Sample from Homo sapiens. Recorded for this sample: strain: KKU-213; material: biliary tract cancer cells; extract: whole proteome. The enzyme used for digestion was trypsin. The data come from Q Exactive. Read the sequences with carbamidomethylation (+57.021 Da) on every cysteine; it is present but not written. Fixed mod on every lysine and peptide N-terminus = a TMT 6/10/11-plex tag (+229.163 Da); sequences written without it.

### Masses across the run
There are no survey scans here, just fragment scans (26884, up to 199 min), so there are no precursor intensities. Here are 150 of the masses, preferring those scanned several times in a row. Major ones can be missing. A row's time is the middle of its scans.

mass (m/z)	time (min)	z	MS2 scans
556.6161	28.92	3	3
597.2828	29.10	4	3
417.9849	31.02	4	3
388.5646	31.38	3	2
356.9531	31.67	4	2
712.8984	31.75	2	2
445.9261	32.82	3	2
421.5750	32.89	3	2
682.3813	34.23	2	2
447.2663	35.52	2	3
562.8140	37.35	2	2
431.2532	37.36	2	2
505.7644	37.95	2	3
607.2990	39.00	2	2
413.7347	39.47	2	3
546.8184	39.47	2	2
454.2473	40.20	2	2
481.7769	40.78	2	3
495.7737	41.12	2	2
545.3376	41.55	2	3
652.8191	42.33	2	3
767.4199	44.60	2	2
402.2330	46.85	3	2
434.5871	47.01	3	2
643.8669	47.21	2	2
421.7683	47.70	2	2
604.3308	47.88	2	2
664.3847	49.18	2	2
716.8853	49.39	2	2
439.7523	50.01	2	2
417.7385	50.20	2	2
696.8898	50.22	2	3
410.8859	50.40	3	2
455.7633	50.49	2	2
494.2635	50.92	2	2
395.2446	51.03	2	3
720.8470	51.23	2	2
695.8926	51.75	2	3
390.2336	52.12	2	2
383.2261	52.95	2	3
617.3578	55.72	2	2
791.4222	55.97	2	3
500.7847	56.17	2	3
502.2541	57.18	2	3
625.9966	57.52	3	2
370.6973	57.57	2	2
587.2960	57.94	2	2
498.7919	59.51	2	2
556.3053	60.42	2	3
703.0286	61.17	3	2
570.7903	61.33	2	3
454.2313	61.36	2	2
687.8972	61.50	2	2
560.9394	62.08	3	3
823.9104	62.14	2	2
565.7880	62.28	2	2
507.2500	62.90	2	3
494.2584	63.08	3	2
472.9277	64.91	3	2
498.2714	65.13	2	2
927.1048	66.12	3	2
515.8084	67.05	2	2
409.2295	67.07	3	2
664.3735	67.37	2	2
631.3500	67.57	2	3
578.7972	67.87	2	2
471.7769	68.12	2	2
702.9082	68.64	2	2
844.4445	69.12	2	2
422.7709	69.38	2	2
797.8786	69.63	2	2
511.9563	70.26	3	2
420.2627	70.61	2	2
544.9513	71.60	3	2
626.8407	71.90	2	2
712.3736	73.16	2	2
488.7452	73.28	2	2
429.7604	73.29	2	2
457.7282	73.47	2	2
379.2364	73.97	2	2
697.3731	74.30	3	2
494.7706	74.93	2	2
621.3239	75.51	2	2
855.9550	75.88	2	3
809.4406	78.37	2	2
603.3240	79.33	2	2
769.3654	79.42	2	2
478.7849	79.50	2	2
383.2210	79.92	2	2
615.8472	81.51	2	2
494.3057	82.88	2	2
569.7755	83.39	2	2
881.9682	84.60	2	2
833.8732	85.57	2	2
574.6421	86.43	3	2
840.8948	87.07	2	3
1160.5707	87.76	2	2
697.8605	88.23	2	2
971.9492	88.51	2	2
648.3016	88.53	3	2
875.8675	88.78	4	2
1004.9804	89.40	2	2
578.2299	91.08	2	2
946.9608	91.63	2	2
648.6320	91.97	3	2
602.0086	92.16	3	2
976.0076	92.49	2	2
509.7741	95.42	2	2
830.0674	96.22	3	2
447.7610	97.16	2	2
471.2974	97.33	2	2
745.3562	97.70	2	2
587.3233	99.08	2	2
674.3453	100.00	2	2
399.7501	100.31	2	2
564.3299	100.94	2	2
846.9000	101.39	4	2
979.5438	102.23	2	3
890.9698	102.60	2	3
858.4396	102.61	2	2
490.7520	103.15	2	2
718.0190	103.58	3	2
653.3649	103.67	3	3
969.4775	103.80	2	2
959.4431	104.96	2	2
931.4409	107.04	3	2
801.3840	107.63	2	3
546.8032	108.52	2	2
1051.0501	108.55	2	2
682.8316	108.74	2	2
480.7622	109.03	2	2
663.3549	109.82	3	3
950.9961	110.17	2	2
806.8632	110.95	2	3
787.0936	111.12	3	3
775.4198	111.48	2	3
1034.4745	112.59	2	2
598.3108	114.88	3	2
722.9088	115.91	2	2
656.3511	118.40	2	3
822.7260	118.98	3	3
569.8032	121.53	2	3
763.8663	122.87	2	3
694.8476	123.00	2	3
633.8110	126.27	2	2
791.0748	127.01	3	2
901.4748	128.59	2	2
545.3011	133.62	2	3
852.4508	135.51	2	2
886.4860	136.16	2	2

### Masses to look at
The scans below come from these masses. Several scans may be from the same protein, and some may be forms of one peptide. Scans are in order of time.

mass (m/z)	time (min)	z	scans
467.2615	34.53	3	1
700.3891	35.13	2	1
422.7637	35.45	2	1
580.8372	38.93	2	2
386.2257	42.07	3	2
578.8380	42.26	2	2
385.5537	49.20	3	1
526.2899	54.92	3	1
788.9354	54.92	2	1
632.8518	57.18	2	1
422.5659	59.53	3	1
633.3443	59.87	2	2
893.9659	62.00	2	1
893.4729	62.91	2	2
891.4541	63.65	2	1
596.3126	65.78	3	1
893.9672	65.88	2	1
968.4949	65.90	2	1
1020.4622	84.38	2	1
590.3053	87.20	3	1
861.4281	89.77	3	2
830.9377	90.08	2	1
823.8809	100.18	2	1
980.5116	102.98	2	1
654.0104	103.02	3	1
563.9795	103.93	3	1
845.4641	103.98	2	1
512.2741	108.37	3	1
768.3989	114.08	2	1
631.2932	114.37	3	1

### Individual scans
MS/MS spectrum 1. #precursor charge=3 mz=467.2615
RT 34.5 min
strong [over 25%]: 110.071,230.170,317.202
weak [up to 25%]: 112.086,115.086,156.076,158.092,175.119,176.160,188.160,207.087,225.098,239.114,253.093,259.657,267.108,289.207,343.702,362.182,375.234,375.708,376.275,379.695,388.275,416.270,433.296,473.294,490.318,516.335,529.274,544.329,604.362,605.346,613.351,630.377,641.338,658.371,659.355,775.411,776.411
Fragment ions: 376.275: y1 +K, 490.318: y2 +N, 605.346: y3 +N(+0.98), 317.202: b1 +S, 416.270: b2 +V, 544.329: b3 +Q, 658.371: b4 +N, 473.294: y2-NH3, 289.207: a1, 388.275: a2, 516.335: a3, 630.377: a4, 225.098: internal-HN(+0.98)-CO, 253.093: internal-HN(+0.98), 110.071: Imm-H, 230.170: intact tag
Candidate: SVQNHN(+0.98)NK
Match probability: 0.70
Alternatives: SVQN(+0.98)HNNK 0.30
These differ only in where the modification sits.
From: Clathrin heavy chain 1 (CLTC, Q00610)

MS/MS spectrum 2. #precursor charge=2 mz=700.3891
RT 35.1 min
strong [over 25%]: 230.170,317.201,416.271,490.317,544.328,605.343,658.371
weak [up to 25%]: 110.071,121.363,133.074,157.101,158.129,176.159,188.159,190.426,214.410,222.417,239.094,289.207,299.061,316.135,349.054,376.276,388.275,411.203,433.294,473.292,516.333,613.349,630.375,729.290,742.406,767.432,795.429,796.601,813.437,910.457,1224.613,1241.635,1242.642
Fragment ions: 376.276: y1 +K, 490.317: y2 +N, 605.343: y3 +N(+0.98), 742.406: y4 +H, 317.201: b1 +S, 416.271: b2 +V, 544.328: b3 +Q, 658.371: b4 +N, 795.429: b5 +H, 910.457: b6 +N(+0.98), 473.292: y2-NH3, 289.207: a1, 388.275: a2, 516.333: a3, 630.375: a4, 767.432: a5, 110.071: Imm-H, 230.170: intact tag
Candidate: SVQNHN(+0.98)NK
Match probability: 0.99
From: Clathrin heavy chain 1 (CLTC, Q00610)

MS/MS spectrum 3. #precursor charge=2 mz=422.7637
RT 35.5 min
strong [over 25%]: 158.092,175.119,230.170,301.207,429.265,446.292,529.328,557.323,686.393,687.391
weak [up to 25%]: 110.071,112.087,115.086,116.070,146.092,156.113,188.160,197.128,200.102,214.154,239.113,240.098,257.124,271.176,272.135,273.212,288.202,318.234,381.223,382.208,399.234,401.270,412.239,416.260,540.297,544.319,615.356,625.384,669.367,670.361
Fragment ions: -
Candidate: not identified

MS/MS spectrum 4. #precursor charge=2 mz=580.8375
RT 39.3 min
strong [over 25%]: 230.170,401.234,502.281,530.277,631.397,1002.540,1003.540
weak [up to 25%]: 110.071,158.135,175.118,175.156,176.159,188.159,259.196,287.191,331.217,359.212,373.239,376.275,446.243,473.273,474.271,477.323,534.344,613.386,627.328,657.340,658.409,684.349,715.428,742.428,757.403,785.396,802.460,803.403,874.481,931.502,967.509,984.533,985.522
Fragment ions: 376.275: y1 +K, 477.323: y2 +T, 534.344: y3 +G, 631.397: y4 +P, 874.481: y6 +NE, 287.191: b1 +G, 401.234: b2 +N, 530.277: b3 +E, 627.328: b4 +P, 684.349: b5 +G, 785.396: b6 +T, 613.386: y4-H2O, 742.428: y5-H2O, 259.196: a1, 373.239: a2, 502.281: a3, 757.403: a6, 230.170: intact tag
Candidate: GNEPGTK
Match probability: 0.99
From: DnaJ homolog subfamily A member 3, mitochondrial (DNAJA3, Q96EY1)

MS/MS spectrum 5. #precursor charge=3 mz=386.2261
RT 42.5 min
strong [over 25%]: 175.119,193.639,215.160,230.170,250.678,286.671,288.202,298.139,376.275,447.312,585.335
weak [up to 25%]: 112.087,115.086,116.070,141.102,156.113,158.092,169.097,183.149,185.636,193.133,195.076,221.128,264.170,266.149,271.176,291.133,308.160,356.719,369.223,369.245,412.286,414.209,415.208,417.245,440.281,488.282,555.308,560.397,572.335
Fragment ions: 175.119: y1 +R, 288.202: y2 +L, 417.245: y3 +E, 488.282: y4 +A, 585.335: y5 +P, 193.639: b1++ +R, 572.335: b3 +AD, 286.671: b3++, 158.092: y1-NH3, 271.176: y2-NH3, 440.281: b2-NH3, 555.308: b3-NH3, 298.139: internal-PAE, 112.087: Imm-R-NH3, 230.170: intact tag
Candidate: RADPAELR
Match probability: 0.99
From: Electrogenic aspartate/glutamate antiporter SLC25A13, mitochondrial (SLC25A13, Q9UJS0)

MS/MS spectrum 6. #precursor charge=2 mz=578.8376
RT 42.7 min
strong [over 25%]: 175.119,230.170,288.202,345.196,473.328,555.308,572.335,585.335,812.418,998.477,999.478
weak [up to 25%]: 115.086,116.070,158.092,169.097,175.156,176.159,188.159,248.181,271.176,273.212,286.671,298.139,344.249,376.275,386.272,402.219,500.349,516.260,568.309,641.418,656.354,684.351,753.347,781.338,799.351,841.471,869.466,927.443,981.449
Same neutral mass as scan 5, at another charge and at about the same time. Shared peaks include that scan's b3, y1, y2 and y5.
Fragment ions: 175.119: y1 +R, 288.202: y2 +L, 585.335: y5 +PAE, 386.272: b1 +R, 572.335: b3 +AD, 869.466: b6 +PAE, 158.092: y1-NH3, 271.176: y2-NH3, 568.309: y5-NH3, 555.308: b3-NH3, 841.471: a6, 298.139: internal-PAE, 230.170: intact tag
Candidate: RADPAELR
Match probability: 0.95
From: Electrogenic aspartate/glutamate antiporter SLC25A13, mitochondrial (SLC25A13, Q9UJS0)

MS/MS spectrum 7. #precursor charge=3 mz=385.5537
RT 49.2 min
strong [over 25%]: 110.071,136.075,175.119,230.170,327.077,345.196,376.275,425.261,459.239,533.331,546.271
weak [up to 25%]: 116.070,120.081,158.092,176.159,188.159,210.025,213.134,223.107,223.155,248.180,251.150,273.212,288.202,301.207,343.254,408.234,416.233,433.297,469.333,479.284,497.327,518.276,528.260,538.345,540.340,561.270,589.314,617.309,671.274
Fragment ions: 175.119: y1 +R, 288.202: y2 +I, 425.261: y3 +H, 213.134: y3++, 538.345: y4 +I, 345.196: b1 +N(+0.98), 459.239: b2 +N, 546.271: b3 +S, 617.309: b4 +A, 158.092: y1-NH3, 408.234: y3-NH3, 528.260: b3-H2O, 518.276: a3, 589.314: a4, 223.155: internal-IH-CO, 251.150: internal-IH, 110.071: Imm-H, 230.170: intact tag
Candidate: N(+0.98)NSAIHIR
Match probability: 0.95
From: Ribonuclease P protein subunit p20 (POP7, O75817)

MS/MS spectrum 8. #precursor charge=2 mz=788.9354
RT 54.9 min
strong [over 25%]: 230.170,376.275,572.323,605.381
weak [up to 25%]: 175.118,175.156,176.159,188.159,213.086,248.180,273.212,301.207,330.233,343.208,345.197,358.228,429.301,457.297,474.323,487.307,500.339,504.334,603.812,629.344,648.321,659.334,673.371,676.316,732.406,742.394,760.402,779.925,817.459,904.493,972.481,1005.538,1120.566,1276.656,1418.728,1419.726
Fragment ions: 376.275: y1 +K, 504.334: y2 +Q, 605.381: y3 +T, 817.459: y5 +PD, 904.493: y6 +S, 1005.538: y7 +T, 1120.566: y8 +D, 1276.656: y10 +GV, 301.207: b1 +A, 358.228: b2 +G, 457.297: b3 +V, 572.323: b4 +D, 673.371: b5 +T, 760.402: b6 +S, 972.481: b8 +PD, 487.307: y2-NH3, 742.394: b6-H2O, 273.212: a1, 330.233: a2, 429.301: a3, 732.406: a6, 779.925: precursor-H2O++, 213.086: internal-PD, 230.170: intact tag
Candidate: AGVDTSPDTQK
Match probability: 0.99
From: Thioredoxin reductase 2, mitochondrial (TXNRD2, Q9NNW7)

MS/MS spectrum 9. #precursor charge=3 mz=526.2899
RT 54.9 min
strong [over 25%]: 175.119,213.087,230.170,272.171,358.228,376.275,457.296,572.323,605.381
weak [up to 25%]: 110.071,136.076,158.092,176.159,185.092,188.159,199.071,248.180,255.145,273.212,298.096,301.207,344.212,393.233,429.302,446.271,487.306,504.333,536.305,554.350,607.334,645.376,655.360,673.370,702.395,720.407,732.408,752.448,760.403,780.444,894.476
Same neutral mass as scan 8, in a different charge state and at about the same time. Recurring here: scan 8's b2, b3, b4, b5, b6, y1, y2 and y3.
Fragment ions: 376.275: y1 +K, 504.333: y2 +Q, 605.381: y3 +T, 720.407: y4 +D, 301.207: b1 +A, 358.228: b2 +G, 457.296: b3 +V, 572.323: b4 +D, 673.370: b5 +T, 760.403: b6 +S, 487.306: y2-NH3, 702.395: y4-H2O, 655.360: b5-H2O, 273.212: a1, 429.302: a3, 645.376: a5, 732.408: a6, 185.092: internal-SP, 213.087: internal-PD, 230.170: intact tag
Candidate: AGVDTSPDTQK
Match probability: 0.99
From: Thioredoxin reductase 2, mitochondrial (TXNRD2, Q9NNW7)

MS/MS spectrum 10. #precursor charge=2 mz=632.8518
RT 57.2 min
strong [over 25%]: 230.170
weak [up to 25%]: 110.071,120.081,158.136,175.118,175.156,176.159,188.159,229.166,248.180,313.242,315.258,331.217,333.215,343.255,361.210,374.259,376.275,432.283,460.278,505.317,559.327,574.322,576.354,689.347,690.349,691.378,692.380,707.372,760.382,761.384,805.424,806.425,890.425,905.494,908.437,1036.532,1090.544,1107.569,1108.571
Fragment ions: 376.275: y1 +K, 505.317: y2 +E, 576.354: y3 +A, 691.378: y4 +D, 805.424: y5 +N, 361.210: b1 +M, 460.278: b2 +V, 574.322: b3 +N, 689.347: b4 +D, 760.382: b5 +A, 559.327: y3-NH3, 333.215: a1, 432.283: a2, 230.170: intact tag
Candidate: MVNDAEK
Match probability: 0.99
From: Endoplasmic reticulum chaperone BiP (HSPA5, P11021)

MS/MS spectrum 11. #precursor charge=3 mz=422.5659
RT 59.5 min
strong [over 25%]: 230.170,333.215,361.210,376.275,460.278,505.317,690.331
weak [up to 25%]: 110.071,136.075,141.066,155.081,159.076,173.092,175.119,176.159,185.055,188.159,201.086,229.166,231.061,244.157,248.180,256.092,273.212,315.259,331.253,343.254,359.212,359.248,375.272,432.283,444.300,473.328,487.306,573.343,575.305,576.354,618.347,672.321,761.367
Compared with scan 10, this peptide measures about 0.99 Da heavier. Shared peaks include that scan's b1, b2, y1, y2 and y3. Moved by the same mass: that scan's b3 to 575.305, b4 to 690.331, b5 to 761.367.
Fragment ions: 376.275: y1 +K, 505.317: y2 +E, 576.354: y3 +A, 361.210: b1 +M, 460.278: b2 +V, 575.305: b3 +N(+0.98), 690.331: b4 +D, 761.367: b5 +A, 359.248: y1-NH3, 487.306: y2-H2O, 244.157: y2-H2O++, 672.321: b4-H2O, 333.215: a1, 432.283: a2, 173.092: internal-AE-CO, 201.086: internal-AE, 231.061: internal-N(+0.98)D, 230.170: intact tag
Candidate: MVN(+0.98)DAEK
Match probability: 0.99
From: Endoplasmic reticulum chaperone BiP (HSPA5, P11021)

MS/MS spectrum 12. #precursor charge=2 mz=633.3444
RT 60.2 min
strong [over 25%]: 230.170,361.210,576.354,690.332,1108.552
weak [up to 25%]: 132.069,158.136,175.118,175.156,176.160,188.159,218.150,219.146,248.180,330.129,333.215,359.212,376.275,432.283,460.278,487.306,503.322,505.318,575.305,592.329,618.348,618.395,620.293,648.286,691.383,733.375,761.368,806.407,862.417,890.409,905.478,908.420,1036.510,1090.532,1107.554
Same neutral mass as scan 11, at another charge. Shared peaks include that scan's b1, b2, b3, b4, b5, y1, y2 and y3.
Fragment ions: 376.275: y1 +K, 505.318: y2 +E, 576.354: y3 +A, 691.383: y4 +D, 806.407: y5 +N(+0.98), 905.478: y6 +V, 361.210: b1 +M, 460.278: b2 +V, 575.305: b3 +N(+0.98), 690.332: b4 +D, 761.368: b5 +A, 890.409: b6 +E, 487.306: y2-H2O, 333.215: a1, 432.283: a2, 733.375: a5, 862.417: a6, 330.129: internal-VN(+0.98)D, 230.170: intact tag
Candidate: MVN(+0.98)DAEK
Match probability: 0.99
From: Endoplasmic reticulum chaperone BiP (HSPA5, P11021)

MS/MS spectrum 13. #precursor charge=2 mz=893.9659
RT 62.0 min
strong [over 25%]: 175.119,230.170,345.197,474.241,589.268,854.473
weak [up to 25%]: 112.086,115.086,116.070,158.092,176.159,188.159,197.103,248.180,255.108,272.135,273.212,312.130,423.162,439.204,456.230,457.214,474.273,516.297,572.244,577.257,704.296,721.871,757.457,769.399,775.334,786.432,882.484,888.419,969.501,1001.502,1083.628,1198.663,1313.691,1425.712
Fragment ions: 175.119: y1 +R, 474.241: y4 +QGN, 589.268: y5 +D, 704.296: y6 +N(+0.98), 775.334: y7 +A, 888.419: y8 +I, 1001.502: y9 +I, 721.871: y13++, 345.197: b1 +N(+0.98), 786.432: b5, 1083.628: b8 +IIA, 1198.663: b9 +N(+0.98), 1313.691: b10 +D, 158.092: y1-NH3, 272.135: y2-NH3, 456.230: y4-H2O, 457.214: y4-NH3, 572.244: y5-NH3, 1425.712: y13-NH3, 769.399: b5-NH3, 882.484: b6-NH3, 112.086: Imm-R-NH3, 230.170: intact tag
Candidate: N(+0.98)GRVEIIAN(+0.98)DQGNR
Match probability: 0.99
From: Endoplasmic reticulum chaperone BiP (HSPA5, P11021)

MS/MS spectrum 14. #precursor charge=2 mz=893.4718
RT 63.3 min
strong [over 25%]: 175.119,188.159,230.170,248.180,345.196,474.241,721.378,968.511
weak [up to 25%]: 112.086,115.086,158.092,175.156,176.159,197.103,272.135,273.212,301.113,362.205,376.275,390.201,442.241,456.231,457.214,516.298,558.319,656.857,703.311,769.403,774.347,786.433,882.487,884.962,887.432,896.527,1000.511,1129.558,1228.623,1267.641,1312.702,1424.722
Compared with scan 13, this peptide measures about 0.99 Da lighter. Shared peaks include that scan's b1, b5, y1 and y4. Moved by the same mass: scan 13's b10 to 1312.702, y6 to 703.311, y7 to 774.347, y8 to 887.432, y9 to 1000.511.
Fragment ions: 175.119: y1 +R, 474.241: y4 +QGN, 703.311: y6 +ND, 774.347: y7 +A, 887.432: y8 +I, 1000.511: y9 +I, 1129.558: y10 +E, 1228.623: y11 +V, 721.378: y13++ +GR, 345.196: b1 +N(+0.98), 558.319: b3 +GR, 786.433: b5 +VE, 1312.702: b10, 656.857: b10++, 158.092: y1-NH3, 272.135: y2-NH3, 456.231: y4-H2O, 457.214: y4-NH3, 1424.722: y13-NH3, 769.403: b5-NH3, 882.487: b6-NH3, 884.962: precursor-NH3++, 301.113: internal-AND, 442.241: internal-GRVE, 112.086: Imm-R-NH3, 230.170: intact tag
Candidate: N(+0.98)GRVEIIANDQGNR
Match probability: 0.99
From: Endoplasmic reticulum chaperone BiP (HSPA5, P11021)

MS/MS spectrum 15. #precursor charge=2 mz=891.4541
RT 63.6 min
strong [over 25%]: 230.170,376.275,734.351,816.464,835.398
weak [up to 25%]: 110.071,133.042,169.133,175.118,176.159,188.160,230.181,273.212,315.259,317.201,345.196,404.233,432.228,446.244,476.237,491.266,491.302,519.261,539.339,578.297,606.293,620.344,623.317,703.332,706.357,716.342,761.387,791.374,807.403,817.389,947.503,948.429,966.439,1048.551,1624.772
Fragment ions: 376.275: y1 +K, 491.302: y2 +D, 620.344: y3 +E, 816.464: y5 +PV, 947.503: y6 +M, 1048.551: y7 +T, 345.196: b1 +D, 432.228: b2 +S, 519.261: b3 +S, 606.293: b4 +S, 734.351: b5 +Q, 835.398: b6 +T, 966.439: b7 +M, 623.317: y9-H2O++, 716.342: b5-H2O, 817.389: b6-H2O, 948.429: b7-H2O, 317.201: a1, 404.233: a2, 491.266: a3, 578.297: a4, 706.357: a5, 807.403: a6, 230.170: intact tag
Candidate: DSSSQTMPVEDK
Match probability: 0.99
From: Cip1-interacting zinc finger protein (CIZ1, Q9ULV3)

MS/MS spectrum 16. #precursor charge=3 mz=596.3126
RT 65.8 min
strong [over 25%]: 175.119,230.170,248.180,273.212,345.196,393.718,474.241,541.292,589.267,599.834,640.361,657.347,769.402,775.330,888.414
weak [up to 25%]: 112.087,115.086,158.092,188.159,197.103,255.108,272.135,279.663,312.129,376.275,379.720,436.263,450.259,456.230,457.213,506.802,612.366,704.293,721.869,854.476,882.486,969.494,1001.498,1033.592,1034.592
The same neutral mass as scan 13, in a different charge state, but 4 min later. Shared peaks include that scan's y1, y4, y5, y6, y7, y8, y9 and y13++.
Fragment ions: 175.119: y1 +R, 474.241: y4 +QGN, 589.267: y5 +D, 704.293: y6 +N(+0.98), 775.330: y7 +A, 888.414: y8 +I, 1001.498: y9 +I, 721.869: y13++, 345.196: b1 +N(+0.98), 279.663: b3++ +GR, 393.718: b5++ +VE, 450.259: b6++ +I, 506.802: b7++ +I, 599.834: b9++ +AN(+0.98), 657.347: b10++ +D, 158.092: y1-NH3, 272.135: y2-NH3, 456.230: y4-H2O, 457.213: y4-NH3, 541.292: b3-NH3, 640.361: b4-NH3, 769.402: b5-NH3, 882.486: b6-NH3, 112.087: Imm-R-NH3, 230.170: intact tag
Candidate: N(+0.98)GRVEIIAN(+0.98)DQGNR
Match probability: 0.99
From: Endoplasmic reticulum chaperone BiP (HSPA5, P11021)

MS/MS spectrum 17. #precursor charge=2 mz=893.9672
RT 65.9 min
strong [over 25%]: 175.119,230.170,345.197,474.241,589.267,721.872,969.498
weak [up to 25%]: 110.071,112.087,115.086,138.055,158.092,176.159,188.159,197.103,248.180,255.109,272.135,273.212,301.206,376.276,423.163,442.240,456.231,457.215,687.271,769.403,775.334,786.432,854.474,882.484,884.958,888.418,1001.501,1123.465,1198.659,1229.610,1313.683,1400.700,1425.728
The same precursor as scan 13, but 4 min later. Recurring here: that scan's b10, y1, y4, y5, y7, y8, y9 and y13++.
Fragment ions: 175.119: y1 +R, 474.241: y4 +QGN, 589.267: y5 +D, 775.334: y7 +AN(+0.98), 888.418: y8 +I, 1001.501: y9 +I, 1229.610: y11 +VE, 721.872: y13++ +GR, 345.197: b1 +N(+0.98), 786.432: b5, 1198.659: b9, 1313.683: b10 +D, 158.092: y1-NH3, 272.135: y2-NH3, 456.231: y4-H2O, 457.215: y4-NH3, 687.271: y6-NH3, 769.403: b5-NH3, 882.484: b6-NH3, 884.958: precursor-H2O++, 442.240: internal-GRVE, 112.087: Imm-R-NH3, 230.170: intact tag
Candidate: N(+0.98)GRVEIIAN(+0.98)DQGNR
Match probability: 0.99
From: Endoplasmic reticulum chaperone BiP (HSPA5, P11021)

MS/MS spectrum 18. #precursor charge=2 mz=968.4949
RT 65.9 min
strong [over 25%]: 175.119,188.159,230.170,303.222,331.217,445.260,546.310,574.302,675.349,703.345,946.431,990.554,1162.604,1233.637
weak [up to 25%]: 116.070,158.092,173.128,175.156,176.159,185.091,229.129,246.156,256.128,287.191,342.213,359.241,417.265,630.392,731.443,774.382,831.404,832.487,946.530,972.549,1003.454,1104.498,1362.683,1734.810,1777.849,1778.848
Fragment ions: 175.119: y1 +R, 246.156: y2 +A, 359.241: y3 +L, 630.392: y6 +ATV, 731.443: y7 +T, 832.487: y8 +T, 990.554: y10 +GT, 1162.604: y12 +GD, 1233.637: y13 +A, 1362.683: y14 +E, 331.217: b1 +T, 445.260: b2 +N, 574.302: b3 +E, 703.345: b4 +E, 774.382: b5 +A, 831.404: b6 +G, 946.431: b7 +D, 1003.454: b8 +G, 1104.498: b9 +T, 158.092: y1-NH3, 229.129: y2-NH3, 342.213: y3-NH3, 972.549: y10-H2O, 303.222: a1, 417.265: a2, 546.310: a3, 675.349: a4, 230.170: intact tag
Candidate: TNEEAGDGTTTATVLAR
Match probability: 0.99
From: 60 kDa heat shock protein, mitochondrial (HSPD1, P10809)

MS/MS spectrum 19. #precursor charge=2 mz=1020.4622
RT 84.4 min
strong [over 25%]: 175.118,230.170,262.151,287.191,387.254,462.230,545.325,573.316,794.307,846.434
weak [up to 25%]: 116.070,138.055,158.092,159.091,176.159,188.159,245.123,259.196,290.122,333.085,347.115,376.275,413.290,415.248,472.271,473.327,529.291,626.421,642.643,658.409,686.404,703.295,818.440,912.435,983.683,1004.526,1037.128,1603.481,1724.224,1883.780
Fragment ions: 175.118: y1 +R, 262.151: y2 +S, 462.230: y4 +AE, 794.307: y7 +CGD, 287.191: b1 +G, 415.248: b2 +Q, 472.271: b3 +G, 573.316: b4 +T, 686.404: b5 +I, 846.434: b6 +C, 158.092: y1-NH3, 245.123: y2-NH3, 259.196: a1, 387.254: a2, 545.325: a4, 658.409: a5, 818.440: a6, 333.085: internal-DCG, 347.115: internal-CW, 159.091: Imm-W, 230.170: intact tag
Candidate: GQGTICWVDCGDAESR
Match probability: 0.99
From: Protein disulfide-isomerase A5 (PDIA5, Q14554)

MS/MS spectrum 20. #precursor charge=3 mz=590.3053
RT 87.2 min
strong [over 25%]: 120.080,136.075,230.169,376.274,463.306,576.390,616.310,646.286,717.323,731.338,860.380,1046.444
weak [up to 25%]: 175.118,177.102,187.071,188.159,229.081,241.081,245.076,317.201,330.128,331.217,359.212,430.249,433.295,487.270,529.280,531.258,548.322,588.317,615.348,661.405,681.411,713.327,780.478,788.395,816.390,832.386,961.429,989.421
Fragment ions: 376.274: y1 +K, 463.306: y2 +S, 576.390: y3 +L, 780.478: y5 +GF, 359.212: b1 +E, 430.249: b2 +A, 487.270: b3 +G, 616.310: b4 +E, 731.338: b5 +D, 860.380: b6 +E, 989.421: b7 +E, 1046.444: b8 +G, 713.327: b5-H2O, 331.217: a1, 588.317: a4, 832.386: a6, 961.429: a7, 187.071: internal-GE, 245.076: internal-ED, 120.080: Imm-F, 230.169: intact tag
Candidate: EAGEDEEGFLSK
Match probability: 0.99
From: DnaJ homolog subfamily A member 3, mitochondrial (DNAJA3, Q96EY1)

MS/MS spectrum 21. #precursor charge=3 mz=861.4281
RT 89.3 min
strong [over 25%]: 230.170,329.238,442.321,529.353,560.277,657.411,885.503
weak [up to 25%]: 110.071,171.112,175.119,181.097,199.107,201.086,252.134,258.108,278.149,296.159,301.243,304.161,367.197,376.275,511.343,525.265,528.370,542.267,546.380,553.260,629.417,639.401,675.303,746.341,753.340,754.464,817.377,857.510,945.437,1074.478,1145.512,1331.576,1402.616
Fragment ions: 175.119: y1 +R, 304.161: y2 +E, 560.277: y4 +QQ, 675.303: y5 +D, 746.341: y6 +A, 817.377: y7 +A, 945.437: y8 +Q, 1074.478: y9 +E, 1145.512: y10 +A, 1331.576: y12 +GE, 1402.616: y13 +A, 329.238: b1 +V, 442.321: b2 +L, 529.353: b3 +S, 657.411: b4 +Q, 754.464: b5 +P, 885.503: b6 +M, 542.267: y4-H2O, 511.343: b3-H2O, 639.401: b4-H2O, 301.243: a1, 629.417: a4, 857.510: a6, 171.112: internal-PT-CO, 181.097: internal-PT-H2O, 199.107: internal-PT, 201.086: internal-EA, 258.108: internal-EQ, 278.149: internal-PPT-H2O, 296.159: internal-PPT, 367.197: internal-PPTA, 553.260: internal-PPTAGE, 230.170: intact tag
Candidate: VLSQPMPPTAGEAEQAADQQER
Match probability: 0.99
From: Hsp70-binding protein 1 (HSPBP1, Q9NZL4)

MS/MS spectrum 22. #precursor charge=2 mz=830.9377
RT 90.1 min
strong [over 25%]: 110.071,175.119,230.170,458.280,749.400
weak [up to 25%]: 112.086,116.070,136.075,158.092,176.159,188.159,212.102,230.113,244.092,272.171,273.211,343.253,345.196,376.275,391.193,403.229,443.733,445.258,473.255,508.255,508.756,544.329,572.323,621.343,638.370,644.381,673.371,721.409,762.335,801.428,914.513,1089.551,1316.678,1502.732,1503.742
Fragment ions: 175.119: y1 +R, 403.229: y3 +LD, 1089.551: y9, 1316.678: y11 +QV, 345.196: b1 +D, 473.255: b2 +Q, 572.323: b3 +V, 673.371: b4 +T, 801.428: b5 +Q, 914.513: b6 +L, 158.092: y1-NH3, 445.258: a2, 544.329: a3, 112.086: Imm-R-NH3, 230.170: intact tag
Candidate: DQVTQLSQELDR
Match probability: 0.99
From: Progesterone-induced-blocking factor 1 (PIBF1, Q8WXW3)

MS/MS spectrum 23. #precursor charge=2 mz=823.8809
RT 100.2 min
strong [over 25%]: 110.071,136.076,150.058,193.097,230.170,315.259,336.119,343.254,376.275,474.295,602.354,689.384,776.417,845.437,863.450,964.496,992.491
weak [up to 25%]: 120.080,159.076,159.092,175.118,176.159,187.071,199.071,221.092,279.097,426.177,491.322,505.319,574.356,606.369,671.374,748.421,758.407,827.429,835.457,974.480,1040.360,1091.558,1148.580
Fragment ions: 150.058: y1 +M, 221.092: y2 +A, 336.119: y3 +D, 343.254: b1 +I, 474.295: b2 +M, 602.354: b3 +Q, 689.384: b4 +S, 776.417: b5 +S, 863.450: b6 +S, 992.491: b7 +E, 1091.558: b8 +V, 1148.580: b9 +G, 671.374: b4-H2O, 758.407: b5-H2O, 845.437: b6-H2O, 974.480: b7-H2O, 315.259: a1, 574.356: a3, 748.421: a5, 835.457: a6, 964.496: a7, 159.076: internal-DA-CO, 187.071: internal-DA, 279.097: internal-YD, 136.076: Imm-Y, 230.170: intact tag
Candidate: IMQSSSEVGYDAM
Match probability: 0.99
From: 60 kDa heat shock protein, mitochondrial (HSPD1, P10809)

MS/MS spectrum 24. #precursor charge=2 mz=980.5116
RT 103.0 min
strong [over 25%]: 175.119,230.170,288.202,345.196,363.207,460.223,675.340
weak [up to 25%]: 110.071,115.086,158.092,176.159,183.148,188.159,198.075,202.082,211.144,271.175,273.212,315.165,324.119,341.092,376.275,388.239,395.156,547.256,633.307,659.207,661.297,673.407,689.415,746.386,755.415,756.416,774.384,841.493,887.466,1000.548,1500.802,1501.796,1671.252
Fragment ions: 175.119: y1 +R, 288.202: y2 +L, 675.340: y6, 345.196: b1 +D, 460.223: b2 +N(+0.98), 547.256: b3 +S, 661.297: b4 +N, 774.384: b5 +I, 887.466: b6 +I, 1000.548: b7 +L, 158.092: y1-NH3, 271.175: y2-NH3, 633.307: a4, 746.386: a5, 202.082: internal-SN, 315.165: internal-SNI, 230.170: intact tag
Candidate: DN(+0.98)SNIILLGDSQGDLR
Match probability: 0.99
From: Cytosolic 5'-nucleotidase 3A (NT5C3A, Q9H0P0)

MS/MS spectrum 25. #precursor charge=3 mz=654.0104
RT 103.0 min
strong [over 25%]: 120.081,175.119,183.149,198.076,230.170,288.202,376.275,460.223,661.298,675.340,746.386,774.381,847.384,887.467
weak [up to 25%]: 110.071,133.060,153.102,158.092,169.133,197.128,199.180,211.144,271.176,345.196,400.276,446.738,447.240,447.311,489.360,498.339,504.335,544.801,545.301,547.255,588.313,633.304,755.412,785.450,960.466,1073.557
The same neutral mass as scan 24, in a different charge state and at about the same time. The peaks in common include scan 24's b2, b3, b4, b5, b6, y1, y2 and y6.
Fragment ions: 175.119: y1 +R, 288.202: y2 +L, 588.313: y5 +QGD, 675.340: y6 +S, 847.384: y8 +GD, 960.466: y9 +L, 1073.557: y10 +L, 345.196: b1 +D, 460.223: b2 +N(+0.98), 547.255: b3 +S, 661.298: b4 +N, 774.381: b5 +I, 887.467: b6 +I, 158.092: y1-NH3, 271.176: y2-NH3, 633.304: a4, 746.386: a5, 230.170: intact tag
Candidate: DN(+0.98)SNIILLGDSQGDLR
Match probability: 0.99
From: Cytosolic 5'-nucleotidase 3A (NT5C3A, Q9H0P0)

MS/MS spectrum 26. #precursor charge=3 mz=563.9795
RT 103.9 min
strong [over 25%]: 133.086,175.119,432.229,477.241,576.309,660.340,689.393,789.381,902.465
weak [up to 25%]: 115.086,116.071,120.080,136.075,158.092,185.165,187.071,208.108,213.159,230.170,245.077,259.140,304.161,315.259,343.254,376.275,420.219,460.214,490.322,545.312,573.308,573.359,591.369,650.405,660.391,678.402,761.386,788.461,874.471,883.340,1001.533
Fragment ions: 175.119: y1 +R, 420.219: y4 +GST, 477.241: y5 +G, 576.309: y6 +V, 689.393: y7 +L, 788.461: y8 +V, 573.308: y11++ +DEI, 432.229: b2 +SD, 545.312: b3 +I, 660.340: b4 +D, 789.381: b5 +E, 902.465: b6 +I, 1001.533: b7 +V, 158.092: y1-NH3, 259.140: y2-NH3, 460.214: y5-NH3, 761.386: a5, 874.471: a6, 185.165: internal-IV-CO, 213.159: internal-IV, 245.077: internal-DE, 230.170: intact tag
Candidate: SDIDEIVLVGGSTR
Match probability: 0.99
From: Endoplasmic reticulum chaperone BiP (HSPA5, P11021)

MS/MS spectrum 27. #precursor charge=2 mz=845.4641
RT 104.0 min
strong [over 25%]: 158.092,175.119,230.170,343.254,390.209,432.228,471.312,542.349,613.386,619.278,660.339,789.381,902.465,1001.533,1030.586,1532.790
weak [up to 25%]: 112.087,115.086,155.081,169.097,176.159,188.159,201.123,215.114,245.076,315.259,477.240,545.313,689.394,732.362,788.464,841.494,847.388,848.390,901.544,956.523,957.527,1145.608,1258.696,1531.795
Same neutral mass as scan 26, in a different charge state and at about the same time. The peaks in common include that scan's b4, b5, b6, b7, y1, y5, y7 and y8.
Fragment ions: 175.119: y1 +R, 477.240: y5, 689.394: y7 +LV, 788.464: y8 +V, 901.544: y9 +I, 1030.586: y10 +E, 1145.608: y11 +D, 1258.696: y12 +I, 432.228: b2 +SD, 545.313: b3 +I, 660.339: b4 +D, 789.381: b5 +E, 902.465: b6 +I, 1001.533: b7 +V, 158.092: y1-NH3, 245.076: internal-DE, 112.087: Imm-R-NH3, 230.170: intact tag
Candidate: SDIDEIVLVGGSTR
Match probability: 0.99
From: Endoplasmic reticulum chaperone BiP (HSPA5, P11021)

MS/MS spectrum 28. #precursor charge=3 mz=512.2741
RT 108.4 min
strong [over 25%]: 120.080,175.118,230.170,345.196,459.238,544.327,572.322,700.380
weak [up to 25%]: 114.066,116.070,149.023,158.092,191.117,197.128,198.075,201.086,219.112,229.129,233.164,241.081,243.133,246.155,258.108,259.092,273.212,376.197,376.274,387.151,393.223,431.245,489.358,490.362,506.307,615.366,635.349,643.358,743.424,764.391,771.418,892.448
Fragment ions: 175.118: y1 +R, 246.155: y2 +A, 393.223: y3 +F, 506.307: y4 +L, 635.349: y5 +E, 764.391: y6 +E, 892.448: y8 +GA, 345.196: b1 +N(+0.98), 459.238: b2 +N, 572.322: b3 +L, 643.358: b4 +A, 700.380: b5 +G, 771.418: b6 +A, 158.092: y1-NH3, 229.129: y2-NH3, 376.197: y3-NH3, 431.245: a2, 544.327: a3, 615.366: a4, 743.424: a6, 191.117: internal-FA-CO, 201.086: internal-AE, 219.112: internal-FA, 241.081: internal-EE-H2O, 243.133: internal-EL, 258.108: internal-GAE, 259.092: internal-EE, 387.151: internal-GAEE, 120.080: Imm-F, 230.170: intact tag
Candidate: N(+0.98)NLAGAEELFAR
Match probability: 0.95
From: Clathrin heavy chain 1 (CLTC, Q00610)

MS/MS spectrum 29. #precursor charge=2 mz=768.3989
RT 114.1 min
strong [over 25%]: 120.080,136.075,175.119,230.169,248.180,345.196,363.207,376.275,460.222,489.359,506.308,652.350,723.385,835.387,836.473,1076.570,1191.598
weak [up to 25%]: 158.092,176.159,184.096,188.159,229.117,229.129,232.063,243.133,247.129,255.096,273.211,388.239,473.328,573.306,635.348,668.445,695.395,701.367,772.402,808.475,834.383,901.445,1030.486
Against scan 28, this peptide measures about 0.98 Da heavier. The peaks in common include scan 28's b1, y1, y4 and y5. Moved by the same mass: that scan's b2 to 460.222, b3 to 573.306, b5 to 701.367, b6 to 772.402.
Fragment ions: 175.119: y1 +R, 506.308: y4 +LFA, 635.348: y5 +E, 1076.570: y10, 1191.598: y11 +N(+0.98), 345.196: b1 +N(+0.98), 460.222: b2 +N(+0.98), 573.306: b3 +L, 701.367: b5 +AG, 772.402: b6 +A, 901.445: b7 +E, 1030.486: b8 +E, 158.092: y1-NH3, 229.129: y2-NH3, 229.117: internal-N(+0.98)L, 243.133: internal-EL, 120.080: Imm-F, 230.169: intact tag
Candidate: N(+0.98)N(+0.98)LAGAEELFAR
Match probability: 0.99
From: Clathrin heavy chain 1 (CLTC, Q00610)

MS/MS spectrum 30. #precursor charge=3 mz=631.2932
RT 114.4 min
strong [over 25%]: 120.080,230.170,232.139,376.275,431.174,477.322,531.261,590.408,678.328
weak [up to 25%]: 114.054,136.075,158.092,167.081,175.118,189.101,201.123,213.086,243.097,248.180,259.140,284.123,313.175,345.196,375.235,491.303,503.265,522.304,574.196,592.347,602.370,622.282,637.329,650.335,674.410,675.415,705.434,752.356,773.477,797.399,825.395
Fragment ions: 175.118: y1 +R, 375.235: y3 +VT, 522.304: y4 +F, 637.329: y5 +D, 752.356: y6 +N(+0.98), 345.196: b1 +N(+0.98), 531.261: b3 +GE, 678.328: b4 +F, 825.395: b5 +F, 158.092: y1-NH3, 259.140: y2-NH3, 503.265: a3, 650.335: a4, 797.399: a5, 120.080: Imm-F, 230.170: intact tag
Candidate: N(+0.98)GEFFMSPN(+0.98)DFVTR
Match probability: 0.99
From: Electrogenic aspartate/glutamate antiporter SLC25A13, mitochondrial (SLC25A13, Q9UJS0)

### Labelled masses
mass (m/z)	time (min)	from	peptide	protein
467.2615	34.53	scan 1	SVQNHN(+0.98)NK (site uncertain)	CLTC
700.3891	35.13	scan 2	SVQNHN(+0.98)NK	CLTC
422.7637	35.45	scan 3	unassigned	-
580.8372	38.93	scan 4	GNEPGTK	DNAJA3
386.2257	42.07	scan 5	RADPAELR	SLC25A13
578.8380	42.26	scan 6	RADPAELR	SLC25A13
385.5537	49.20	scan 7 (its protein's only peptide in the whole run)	N(+0.98)NSAIHIR	POP7 (rests on one peptide)
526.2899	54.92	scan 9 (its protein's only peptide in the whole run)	AGVDTSPDTQK	TXNRD2 (rests on one peptide)
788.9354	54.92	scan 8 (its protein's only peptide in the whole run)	AGVDTSPDTQK	TXNRD2 (rests on one peptide)
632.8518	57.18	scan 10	MVNDAEK	HSPA5
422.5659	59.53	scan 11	MVN(+0.98)DAEK	HSPA5
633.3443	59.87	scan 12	MVN(+0.98)DAEK	HSPA5
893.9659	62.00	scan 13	N(+0.98)GRVEIIAN(+0.98)DQGNR	HSPA5
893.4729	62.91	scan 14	N(+0.98)GRVEIIANDQGNR	HSPA5
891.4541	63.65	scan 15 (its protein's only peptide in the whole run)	DSSSQTMPVEDK	CIZ1 (rests on one peptide)
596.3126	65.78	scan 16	N(+0.98)GRVEIIAN(+0.98)DQGNR	HSPA5
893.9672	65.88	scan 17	N(+0.98)GRVEIIAN(+0.98)DQGNR	HSPA5
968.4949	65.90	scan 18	TNEEAGDGTTTATVLAR	HSPD1
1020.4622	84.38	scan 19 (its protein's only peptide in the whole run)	GQGTICWVDCGDAESR	PDIA5 (rests on one peptide)
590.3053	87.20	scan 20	EAGEDEEGFLSK	DNAJA3
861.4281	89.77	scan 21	VLSQPMPPTAGEAEQAADQQER	HSPBP1
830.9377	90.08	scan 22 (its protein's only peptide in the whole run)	DQVTQLSQELDR	PIBF1 (rests on one peptide)
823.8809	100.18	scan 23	IMQSSSEVGYDAM	HSPD1
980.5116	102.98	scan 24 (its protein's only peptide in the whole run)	DN(+0.98)SNIILLGDSQGDLR	NT5C3A (rests on one peptide)
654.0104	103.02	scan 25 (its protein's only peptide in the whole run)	DN(+0.98)SNIILLGDSQGDLR	NT5C3A (rests on one peptide)
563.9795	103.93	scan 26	SDIDEIVLVGGSTR	HSPA5
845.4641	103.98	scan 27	SDIDEIVLVGGSTR	HSPA5
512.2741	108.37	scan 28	N(+0.98)NLAGAEELFAR	CLTC
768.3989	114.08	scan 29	N(+0.98)N(+0.98)LAGAEELFAR	CLTC
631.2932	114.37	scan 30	N(+0.98)GEFFMSPN(+0.98)DFVTR	SLC25A13

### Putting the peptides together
- Scans 1, 2, 28 and 29: 2 peptides of Clathrin heavy chain 1 (CLTC, Q00610). These scans cover residues 355-366 and 1454-1461 of its 1675 residues.
- Scans 4 and 20: 2 peptides of DnaJ homolog subfamily A member 3, mitochondrial (DNAJA3, Q96EY1). These scans cover residues 243-249 and 462-473 of its 480 residues.
- Scans 5, 6 and 30: 2 peptides of Electrogenic aspartate/glutamate antiporter SLC25A13, mitochondrial (SLC25A13, Q9UJS0). These scans cover residues 11-18 and 30-43 of its 675 residues.
- Scans 10, 11, 12, 13, 14, 16, 17, 26 and 27: 3 peptides of Endoplasmic reticulum chaperone BiP (HSPA5, P11021). These scans cover residues 47-60, 354-367 and 541-547 of its 654 residues.
- Scans 18 and 23: 2 peptides of 60 kDa heat shock protein, mitochondrial (HSPD1, P10809). These scans cover residues 105-121 and 494-506 of its 573 residues.